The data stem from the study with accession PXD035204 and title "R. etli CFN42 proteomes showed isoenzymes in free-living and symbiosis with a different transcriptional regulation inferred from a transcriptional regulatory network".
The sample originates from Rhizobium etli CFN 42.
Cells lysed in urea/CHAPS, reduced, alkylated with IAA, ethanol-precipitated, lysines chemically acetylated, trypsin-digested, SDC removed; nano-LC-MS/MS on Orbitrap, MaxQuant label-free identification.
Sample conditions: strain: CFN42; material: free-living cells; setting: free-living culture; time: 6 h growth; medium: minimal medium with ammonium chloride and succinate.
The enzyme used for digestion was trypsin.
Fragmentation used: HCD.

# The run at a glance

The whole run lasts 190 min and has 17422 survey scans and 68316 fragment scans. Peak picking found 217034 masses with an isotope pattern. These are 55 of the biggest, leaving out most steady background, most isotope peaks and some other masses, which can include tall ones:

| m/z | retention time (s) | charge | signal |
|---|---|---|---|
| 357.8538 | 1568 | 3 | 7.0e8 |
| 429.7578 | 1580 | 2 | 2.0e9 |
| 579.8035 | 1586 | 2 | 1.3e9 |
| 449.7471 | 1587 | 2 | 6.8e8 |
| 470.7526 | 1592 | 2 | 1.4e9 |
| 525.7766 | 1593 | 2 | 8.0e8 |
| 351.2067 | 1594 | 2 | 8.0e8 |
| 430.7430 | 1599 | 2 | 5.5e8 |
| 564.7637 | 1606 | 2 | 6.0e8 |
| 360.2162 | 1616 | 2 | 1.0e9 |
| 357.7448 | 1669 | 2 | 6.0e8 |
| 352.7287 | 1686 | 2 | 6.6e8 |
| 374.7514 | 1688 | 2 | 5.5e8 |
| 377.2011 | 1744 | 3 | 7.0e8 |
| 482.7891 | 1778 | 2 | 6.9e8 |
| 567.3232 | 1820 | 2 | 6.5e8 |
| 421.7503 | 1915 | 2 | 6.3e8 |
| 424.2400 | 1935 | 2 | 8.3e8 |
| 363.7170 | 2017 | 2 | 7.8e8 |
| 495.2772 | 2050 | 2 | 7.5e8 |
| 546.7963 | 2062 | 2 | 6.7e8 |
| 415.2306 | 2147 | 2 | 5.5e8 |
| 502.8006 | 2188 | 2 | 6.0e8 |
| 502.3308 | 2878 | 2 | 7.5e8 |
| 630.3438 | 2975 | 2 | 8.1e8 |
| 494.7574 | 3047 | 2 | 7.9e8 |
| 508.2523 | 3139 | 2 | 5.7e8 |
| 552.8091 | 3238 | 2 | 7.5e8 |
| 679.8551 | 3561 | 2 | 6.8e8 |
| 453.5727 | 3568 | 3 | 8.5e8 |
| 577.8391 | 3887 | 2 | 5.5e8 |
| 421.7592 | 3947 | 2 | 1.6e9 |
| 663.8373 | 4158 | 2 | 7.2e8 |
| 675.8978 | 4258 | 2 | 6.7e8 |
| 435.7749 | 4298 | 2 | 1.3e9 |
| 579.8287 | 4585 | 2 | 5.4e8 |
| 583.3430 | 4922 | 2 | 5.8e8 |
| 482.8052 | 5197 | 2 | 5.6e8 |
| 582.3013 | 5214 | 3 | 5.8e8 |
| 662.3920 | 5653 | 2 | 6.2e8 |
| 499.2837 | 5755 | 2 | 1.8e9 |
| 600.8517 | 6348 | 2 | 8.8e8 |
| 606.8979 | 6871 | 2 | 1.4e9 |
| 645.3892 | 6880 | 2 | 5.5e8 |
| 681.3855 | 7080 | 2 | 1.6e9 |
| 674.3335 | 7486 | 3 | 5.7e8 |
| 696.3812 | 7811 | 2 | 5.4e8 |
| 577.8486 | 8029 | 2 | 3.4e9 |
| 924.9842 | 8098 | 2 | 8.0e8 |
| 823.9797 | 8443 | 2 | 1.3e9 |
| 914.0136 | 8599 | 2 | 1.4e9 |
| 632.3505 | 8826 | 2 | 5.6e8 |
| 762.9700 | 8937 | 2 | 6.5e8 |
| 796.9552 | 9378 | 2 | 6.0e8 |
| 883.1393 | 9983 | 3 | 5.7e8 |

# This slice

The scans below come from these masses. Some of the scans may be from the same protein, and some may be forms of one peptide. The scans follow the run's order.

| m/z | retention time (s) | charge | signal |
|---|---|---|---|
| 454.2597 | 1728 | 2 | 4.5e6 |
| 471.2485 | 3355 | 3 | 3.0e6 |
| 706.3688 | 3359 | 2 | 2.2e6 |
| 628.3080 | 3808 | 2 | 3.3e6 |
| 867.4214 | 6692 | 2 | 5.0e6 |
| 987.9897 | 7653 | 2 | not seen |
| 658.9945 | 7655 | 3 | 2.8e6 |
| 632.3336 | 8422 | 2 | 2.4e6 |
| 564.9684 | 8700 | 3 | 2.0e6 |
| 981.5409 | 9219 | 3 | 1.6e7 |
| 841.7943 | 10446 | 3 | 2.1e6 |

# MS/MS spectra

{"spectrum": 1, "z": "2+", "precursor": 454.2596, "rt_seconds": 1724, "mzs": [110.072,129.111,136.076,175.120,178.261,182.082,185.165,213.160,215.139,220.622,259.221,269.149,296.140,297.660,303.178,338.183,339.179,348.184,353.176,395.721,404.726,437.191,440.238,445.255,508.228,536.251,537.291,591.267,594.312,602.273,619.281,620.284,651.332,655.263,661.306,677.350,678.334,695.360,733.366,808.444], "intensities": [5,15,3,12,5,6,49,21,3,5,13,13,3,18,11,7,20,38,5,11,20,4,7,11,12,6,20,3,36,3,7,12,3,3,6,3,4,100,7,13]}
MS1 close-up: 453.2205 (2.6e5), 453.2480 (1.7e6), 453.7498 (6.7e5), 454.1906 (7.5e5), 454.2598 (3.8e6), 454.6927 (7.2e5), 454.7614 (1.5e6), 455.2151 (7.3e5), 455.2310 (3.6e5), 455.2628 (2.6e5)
Call: VLTGPHGAR 0.99
From: Probable transcriptional regulator protein, AraC family (RHE_CH02757, Q2K6K9)
Ion assignments:
| m/z | ion |
|---|---|
| 175.120 | y1 |
| 303.178 | y3 |
| 440.238 | y4 |
| 220.622 | y4^2 |
| 537.291 | y5 |
| 269.149 | y5^2 |
| 594.312 | y6 |
| 297.660 | y6^2 |
| 695.360 | y7 |
| 348.184 | y7^2 |
| 808.444 | y8 |
| 404.726 | y8^2 |
| 213.160 | b2 |
| 677.350 | y7-H2O |
| 678.334 | y7-NH3 |
| 339.179 | y7-H2O^2 |
| 395.721 | y8-H2O^2 |
| 185.165 | a2 |
| 445.255 | parent-H2O^2 |
| 215.139 | LT internal |
| 110.072 | Imm-H |

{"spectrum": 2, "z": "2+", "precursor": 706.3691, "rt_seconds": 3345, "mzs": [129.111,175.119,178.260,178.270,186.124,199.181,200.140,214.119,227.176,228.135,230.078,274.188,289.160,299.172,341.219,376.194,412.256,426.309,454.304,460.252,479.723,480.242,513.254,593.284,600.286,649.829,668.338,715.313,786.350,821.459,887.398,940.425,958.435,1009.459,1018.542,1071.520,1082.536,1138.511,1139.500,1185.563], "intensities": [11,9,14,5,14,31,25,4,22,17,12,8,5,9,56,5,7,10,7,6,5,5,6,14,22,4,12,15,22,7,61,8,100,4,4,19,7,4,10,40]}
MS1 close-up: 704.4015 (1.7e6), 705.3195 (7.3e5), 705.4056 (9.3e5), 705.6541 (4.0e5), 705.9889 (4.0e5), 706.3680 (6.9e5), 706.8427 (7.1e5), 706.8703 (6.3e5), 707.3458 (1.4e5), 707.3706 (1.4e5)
Call: LINIATADSHSNR 0.99
From: Probable transcriptional regulator protein, AraC family (RHE_CH02757, Q2K6K9)
Ion assignments:
| m/z | ion |
|---|---|
| 175.119 | y1 |
| 289.160 | y2 |
| 376.194 | y3 |
| 513.254 | y4 |
| 600.286 | y5 |
| 715.313 | y6 |
| 786.350 | y7 |
| 887.398 | y8 |
| 958.435 | y9 |
| 479.723 | y9^2 |
| 1071.520 | y10 |
| 1185.563 | y11 |
| 593.284 | y11^2 |
| 649.829 | y12^2 |
| 227.176 | b2 |
| 341.219 | b3 |
| 454.304 | b4 |
| 940.425 | y9-H2O |
| 1018.542 | b10-H2O |
| 199.181 | a2 |
| 426.309 | a4 |
| 200.140 | IN-CO internal |
| 228.135 | IN internal |
| 299.172 | NIA internal |
| 412.256 | INIA internal |

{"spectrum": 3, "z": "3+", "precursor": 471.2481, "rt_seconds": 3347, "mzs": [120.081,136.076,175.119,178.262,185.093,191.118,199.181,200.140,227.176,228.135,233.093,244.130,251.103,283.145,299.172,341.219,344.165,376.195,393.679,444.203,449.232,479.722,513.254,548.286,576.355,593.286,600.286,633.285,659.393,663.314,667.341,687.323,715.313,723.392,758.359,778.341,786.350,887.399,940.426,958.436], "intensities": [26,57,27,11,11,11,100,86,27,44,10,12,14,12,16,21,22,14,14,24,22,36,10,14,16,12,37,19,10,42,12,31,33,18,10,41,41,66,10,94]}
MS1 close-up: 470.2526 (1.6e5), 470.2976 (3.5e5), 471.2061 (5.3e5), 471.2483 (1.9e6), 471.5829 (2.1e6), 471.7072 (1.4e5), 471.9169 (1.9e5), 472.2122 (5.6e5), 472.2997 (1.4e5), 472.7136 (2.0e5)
Same neutral mass as scan 2, at another charge and at about the same time. The peaks in common include scan 2's y4, y5, y6, y7, y8, y9, y9^2 and y11^2.
Call: LINIATADSHSNR 0.99
From: Probable transcriptional regulator protein, AraC family (RHE_CH02757, Q2K6K9)
Ion assignments:
| m/z | ion |
|---|---|
| 175.119 | y1 |
| 376.195 | y3 |
| 513.254 | y4 |
| 600.286 | y5 |
| 715.313 | y6 |
| 786.350 | y7 |
| 393.679 | y7^2 |
| 887.399 | y8 |
| 444.203 | y8^2 |
| 958.436 | y9 |
| 479.722 | y9^2 |
| 593.286 | y11^2 |
| 227.176 | b2 |
| 341.219 | b3 |
| 940.426 | y9-H2O |
| 199.181 | a2 |
| 200.140 | IN-CO internal |
| 228.135 | IN internal |
| 244.130 | ATA internal |
| 299.172 | NIA internal |

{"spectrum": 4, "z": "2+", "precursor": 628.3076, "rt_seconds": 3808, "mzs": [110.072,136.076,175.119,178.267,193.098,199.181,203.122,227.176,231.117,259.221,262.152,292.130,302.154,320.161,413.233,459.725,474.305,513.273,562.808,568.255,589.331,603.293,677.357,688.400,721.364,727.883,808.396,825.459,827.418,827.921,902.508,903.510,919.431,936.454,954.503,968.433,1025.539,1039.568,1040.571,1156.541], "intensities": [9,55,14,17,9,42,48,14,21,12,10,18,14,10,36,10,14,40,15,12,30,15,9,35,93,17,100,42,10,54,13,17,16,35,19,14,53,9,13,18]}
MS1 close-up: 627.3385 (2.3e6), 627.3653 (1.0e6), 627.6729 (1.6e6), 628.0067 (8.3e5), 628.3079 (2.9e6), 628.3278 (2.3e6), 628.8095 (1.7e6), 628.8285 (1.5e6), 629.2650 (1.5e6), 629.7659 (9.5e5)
Call: VGYQSPSQFSR 0.99
From: Probable transcriptional regulator protein, AraC family (RHE_CH02757, Q2K6K9)
Ion assignments:
| m/z | ion |
|---|---|
| 175.119 | y1 |
| 262.152 | y2 |
| 721.364 | y6 |
| 808.396 | y7 |
| 936.454 | y8 |
| 1156.541 | y10 |
| 320.161 | b3 |
| 919.431 | y8-NH3 |
| 459.725 | y8-H2O^2 |
| 302.154 | b3-H2O |
| 136.076 | Imm-Y |

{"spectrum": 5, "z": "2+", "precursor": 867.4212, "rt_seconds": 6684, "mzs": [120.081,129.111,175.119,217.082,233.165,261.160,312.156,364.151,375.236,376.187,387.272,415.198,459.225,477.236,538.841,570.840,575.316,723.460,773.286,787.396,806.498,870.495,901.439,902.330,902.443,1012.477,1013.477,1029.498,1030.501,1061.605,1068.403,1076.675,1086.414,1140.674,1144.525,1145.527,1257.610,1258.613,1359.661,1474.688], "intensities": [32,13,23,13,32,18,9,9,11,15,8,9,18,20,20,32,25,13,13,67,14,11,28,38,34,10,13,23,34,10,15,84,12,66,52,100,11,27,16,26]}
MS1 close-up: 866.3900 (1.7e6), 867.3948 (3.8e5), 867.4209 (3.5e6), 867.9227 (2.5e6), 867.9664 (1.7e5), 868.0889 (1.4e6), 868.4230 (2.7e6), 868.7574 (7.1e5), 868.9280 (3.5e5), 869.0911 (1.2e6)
Call: LFDTIDQNPDAETVR 0.99
From: Hypothetical conserved protein (RHE_PA00164, Q2K2P8)
Ion assignments:
| m/z | ion |
|---|---|
| 175.119 | y1 |
| 375.236 | y3 |
| 575.316 | y5 |
| 787.396 | y7 |
| 901.439 | y8 |
| 1029.498 | y9 |
| 1144.525 | y10 |
| 1257.610 | y11 |
| 261.160 | b2 |
| 376.187 | b3 |
| 477.236 | b4 |
| 1012.477 | y9-NH3 |
| 459.225 | b4-H2O |
| 233.165 | a2 |
| 364.151 | FDT internal |
| 120.081 | Imm-F |

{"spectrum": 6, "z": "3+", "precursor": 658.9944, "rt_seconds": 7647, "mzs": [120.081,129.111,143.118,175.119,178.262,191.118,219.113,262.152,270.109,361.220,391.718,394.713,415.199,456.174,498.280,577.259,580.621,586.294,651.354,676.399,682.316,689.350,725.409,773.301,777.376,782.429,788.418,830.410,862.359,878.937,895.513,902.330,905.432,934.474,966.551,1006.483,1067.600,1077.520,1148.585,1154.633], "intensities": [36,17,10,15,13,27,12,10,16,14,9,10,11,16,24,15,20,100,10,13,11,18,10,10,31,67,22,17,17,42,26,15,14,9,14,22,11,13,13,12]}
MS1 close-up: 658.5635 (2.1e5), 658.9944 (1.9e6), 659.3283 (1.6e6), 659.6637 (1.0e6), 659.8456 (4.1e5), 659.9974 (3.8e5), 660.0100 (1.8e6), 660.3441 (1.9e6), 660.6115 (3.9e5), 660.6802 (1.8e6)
Call: FAPGDGEFSTAIGNLHVSR 0.99
From: Probable transcriptional regulator protein, AraC family (RHE_CH02757, Q2K6K9)
Ion assignments:
| m/z | ion |
|---|---|
| 175.119 | y1 |
| 262.152 | y2 |
| 361.220 | y3 |
| 498.280 | y4 |
| 725.409 | y6 |
| 782.429 | y7 |
| 391.718 | y7^2 |
| 895.513 | y8 |
| 966.551 | y9 |
| 1067.600 | y10 |
| 1154.633 | y11 |
| 651.354 | y12^2 |
| 830.410 | y16^2 |
| 878.937 | y17^2 |
| 586.294 | y17^3 |
| 219.113 | b2 |
| 191.118 | a2 |
| 270.109 | PGD internal |
| 456.174 | PGDGE internal |
| 120.081 | Imm-F |

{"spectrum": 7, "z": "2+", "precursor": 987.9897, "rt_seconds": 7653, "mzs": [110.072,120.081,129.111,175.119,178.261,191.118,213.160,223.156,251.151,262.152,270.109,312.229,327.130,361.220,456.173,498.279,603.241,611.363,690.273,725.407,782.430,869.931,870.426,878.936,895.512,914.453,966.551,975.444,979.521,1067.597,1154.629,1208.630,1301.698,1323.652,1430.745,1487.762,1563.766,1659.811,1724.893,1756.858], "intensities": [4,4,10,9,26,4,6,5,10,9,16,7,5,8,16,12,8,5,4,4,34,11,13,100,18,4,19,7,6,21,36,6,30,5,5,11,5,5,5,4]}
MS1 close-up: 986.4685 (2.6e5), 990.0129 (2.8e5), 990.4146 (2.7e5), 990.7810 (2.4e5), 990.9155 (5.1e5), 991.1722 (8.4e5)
Same neutral mass as scan 6, in a different charge state and at about the same time. The peaks in common include scan 6's y4, y6, y7, y8, y9, y10, y11 and y17^2.
Call: FAPGDGEFSTAIGNLHVSR 0.99
From: Probable transcriptional regulator protein, AraC family (RHE_CH02757, Q2K6K9)
Ion assignments:
| m/z | ion |
|---|---|
| 175.119 | y1 |
| 262.152 | y2 |
| 361.220 | y3 |
| 498.279 | y4 |
| 611.363 | y5 |
| 725.407 | y6 |
| 782.430 | y7 |
| 895.512 | y8 |
| 966.551 | y9 |
| 1067.597 | y10 |
| 1154.629 | y11 |
| 1301.698 | y12 |
| 1430.745 | y13 |
| 1487.762 | y14 |
| 1659.811 | y16 |
| 1756.858 | y17 |
| 878.936 | y17^2 |
| 914.453 | y18^2 |
| 869.931 | y17-H2O^2 |
| 870.426 | y17-NH3^2 |
| 191.118 | a2 |
| 223.156 | LH-CO internal |
| 251.151 | LH internal |
| 270.109 | PGD internal |
| 327.130 | PGDG internal |
| 456.173 | PGDGE internal |
| 603.241 | PGDGEF internal |
| 110.072 | Imm-H |
| 120.081 | Imm-F |

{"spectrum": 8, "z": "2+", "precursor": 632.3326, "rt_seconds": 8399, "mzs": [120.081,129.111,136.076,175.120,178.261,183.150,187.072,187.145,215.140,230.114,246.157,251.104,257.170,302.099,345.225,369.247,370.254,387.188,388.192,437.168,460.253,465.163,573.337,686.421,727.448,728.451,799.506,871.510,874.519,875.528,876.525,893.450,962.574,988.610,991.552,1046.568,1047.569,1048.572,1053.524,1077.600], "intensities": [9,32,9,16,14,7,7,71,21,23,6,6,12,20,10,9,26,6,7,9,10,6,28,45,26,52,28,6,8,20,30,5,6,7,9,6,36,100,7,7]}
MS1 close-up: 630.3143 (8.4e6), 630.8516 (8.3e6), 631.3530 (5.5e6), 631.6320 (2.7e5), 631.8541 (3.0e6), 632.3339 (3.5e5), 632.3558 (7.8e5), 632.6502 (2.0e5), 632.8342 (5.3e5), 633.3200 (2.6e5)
Call: ADDYLIIDVAR 0.99
From: Hypothetical conserved protein (RHE_PA00164, Q2K2P8)
Ion assignments:
| m/z | ion |
|---|---|
| 175.120 | y1 |
| 246.157 | y2 |
| 345.225 | y3 |
| 460.253 | y4 |
| 573.337 | y5 |
| 686.421 | y6 |
| 799.506 | y7 |
| 962.574 | y8 |
| 1077.600 | y9 |
| 187.072 | b2 |
| 302.099 | b3 |
| 465.163 | b4 |
| 437.168 | a4 |
| 136.076 | Imm-Y |

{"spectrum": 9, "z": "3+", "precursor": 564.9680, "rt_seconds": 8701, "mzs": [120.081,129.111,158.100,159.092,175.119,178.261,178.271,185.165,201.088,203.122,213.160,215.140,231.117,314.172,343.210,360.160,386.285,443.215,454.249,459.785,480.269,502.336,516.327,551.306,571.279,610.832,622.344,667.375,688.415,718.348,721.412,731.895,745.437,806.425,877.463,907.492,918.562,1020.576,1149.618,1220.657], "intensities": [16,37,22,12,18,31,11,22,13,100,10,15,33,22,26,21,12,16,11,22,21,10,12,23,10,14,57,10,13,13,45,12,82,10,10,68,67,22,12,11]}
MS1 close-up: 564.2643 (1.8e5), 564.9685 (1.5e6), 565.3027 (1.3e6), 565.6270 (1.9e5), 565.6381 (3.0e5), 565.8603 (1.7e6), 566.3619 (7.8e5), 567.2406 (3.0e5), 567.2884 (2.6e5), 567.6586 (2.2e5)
Call: MVELAEIWVAAHPAR 0.99
From: Hypothetical conserved protein (RHE_PA00164, Q2K2P8)
Ion assignments:
| m/z | ion |
|---|---|
| 175.119 | y1 |
| 343.210 | y3 |
| 480.269 | y4 |
| 551.306 | y5 |
| 622.344 | y6 |
| 721.412 | y7 |
| 907.492 | y8 |
| 454.249 | y8^2 |
| 1020.576 | y9 |
| 1149.618 | y10 |
| 1220.657 | y11 |
| 610.832 | y11^2 |
| 667.375 | y12^2 |
| 731.895 | y13^2 |
| 231.117 | b2 |
| 360.160 | b3 |
| 203.122 | a2 |
| 201.088 | AE internal |
| 314.172 | ELA internal |
| 443.215 | ELAE internal |
| 159.092 | Imm-W |

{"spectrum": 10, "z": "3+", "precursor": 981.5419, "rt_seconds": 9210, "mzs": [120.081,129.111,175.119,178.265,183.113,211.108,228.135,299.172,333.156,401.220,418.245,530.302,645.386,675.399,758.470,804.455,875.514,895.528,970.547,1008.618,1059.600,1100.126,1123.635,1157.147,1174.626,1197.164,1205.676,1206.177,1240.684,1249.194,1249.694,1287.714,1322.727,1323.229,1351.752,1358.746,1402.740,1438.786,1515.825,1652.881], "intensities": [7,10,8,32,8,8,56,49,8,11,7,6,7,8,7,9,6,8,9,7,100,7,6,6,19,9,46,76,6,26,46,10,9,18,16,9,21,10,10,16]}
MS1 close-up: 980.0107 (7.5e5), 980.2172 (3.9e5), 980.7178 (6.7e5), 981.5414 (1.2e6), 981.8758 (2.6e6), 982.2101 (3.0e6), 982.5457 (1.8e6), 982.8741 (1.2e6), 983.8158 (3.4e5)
Call: unassigned

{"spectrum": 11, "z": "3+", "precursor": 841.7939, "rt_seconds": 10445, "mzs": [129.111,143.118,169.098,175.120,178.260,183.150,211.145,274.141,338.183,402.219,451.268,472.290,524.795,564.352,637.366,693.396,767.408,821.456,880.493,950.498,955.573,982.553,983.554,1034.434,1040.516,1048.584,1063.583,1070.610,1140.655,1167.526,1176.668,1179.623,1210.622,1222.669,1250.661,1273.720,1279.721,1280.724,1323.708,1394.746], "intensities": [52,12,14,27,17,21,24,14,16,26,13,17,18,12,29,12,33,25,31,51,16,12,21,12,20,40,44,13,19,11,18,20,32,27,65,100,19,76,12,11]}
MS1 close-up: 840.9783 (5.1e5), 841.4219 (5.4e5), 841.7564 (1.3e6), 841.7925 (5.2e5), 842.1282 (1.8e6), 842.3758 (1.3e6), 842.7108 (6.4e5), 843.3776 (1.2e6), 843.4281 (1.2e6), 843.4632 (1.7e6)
Call: LLDRPGDIPAMAPLIEQEILYR 0.99
From: Probable transcriptional regulator protein, AraC family (RHE_CH02757, Q2K6K9)
Ion assignments:
| m/z | ion |
|---|---|
| 175.120 | y1 |
| 338.183 | y2 |
| 451.268 | y3 |
| 564.352 | y4 |
| 693.396 | y5 |
| 821.456 | y6 |
| 950.498 | y7 |
| 1063.583 | y8 |
| 1176.668 | y9 |
| 1273.720 | y10 |
| 637.366 | y10^2 |
| 767.408 | b7 |
| 880.493 | b8 |
| 1048.584 | b10 |
| 524.795 | b10^2 |
| 1179.623 | b11 |
| 1250.661 | b12 |
| 1222.669 | a12 |
| 169.098 | PA internal |
| 183.150 | IP-CO internal |
| 211.145 | IP internal |

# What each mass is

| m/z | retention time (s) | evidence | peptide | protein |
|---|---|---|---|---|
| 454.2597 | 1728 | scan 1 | VLTGPHGAR | Probable transcriptional regulator protein, AraC family (Q2K6K9) |
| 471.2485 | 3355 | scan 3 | LINIATADSHSNR | Probable transcriptional regulator protein, AraC family (Q2K6K9) |
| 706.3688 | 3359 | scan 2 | LINIATADSHSNR | Probable transcriptional regulator protein, AraC family (Q2K6K9) |
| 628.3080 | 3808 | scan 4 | VGYQSPSQFSR | Probable transcriptional regulator protein, AraC family (Q2K6K9) |
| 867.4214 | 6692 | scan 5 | LFDTIDQNPDAETVR | Hypothetical conserved protein (Q2K2P8) |
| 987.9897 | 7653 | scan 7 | FAPGDGEFSTAIGNLHVSR | Probable transcriptional regulator protein, AraC family (Q2K6K9) |
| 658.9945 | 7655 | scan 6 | FAPGDGEFSTAIGNLHVSR | Probable transcriptional regulator protein, AraC family (Q2K6K9) |
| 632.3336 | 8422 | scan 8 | ADDYLIIDVAR | Hypothetical conserved protein (Q2K2P8) |
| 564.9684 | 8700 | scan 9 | MVELAEIWVAAHPAR | Hypothetical conserved protein (Q2K2P8) |
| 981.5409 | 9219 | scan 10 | no label | - |
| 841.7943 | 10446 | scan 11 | LLDRPGDIPAMAPLIEQEILYR | Probable transcriptional regulator protein, AraC family (Q2K6K9) |

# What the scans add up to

- Scans 1, 2, 3, 4, 6, 7 and 11: 5 peptides of Probable transcriptional regulator protein, AraC family (RHE_CH02757, Q2K6K9). These scans cover residues 18-36, 151-194 and 268-278 of its 302 residues.
- Scans 5, 8 and 9: 3 peptides of Hypothetical conserved protein (RHE_PA00164, Q2K2P8). These scans cover residues 71-96 and 162-176 of its 210 residues.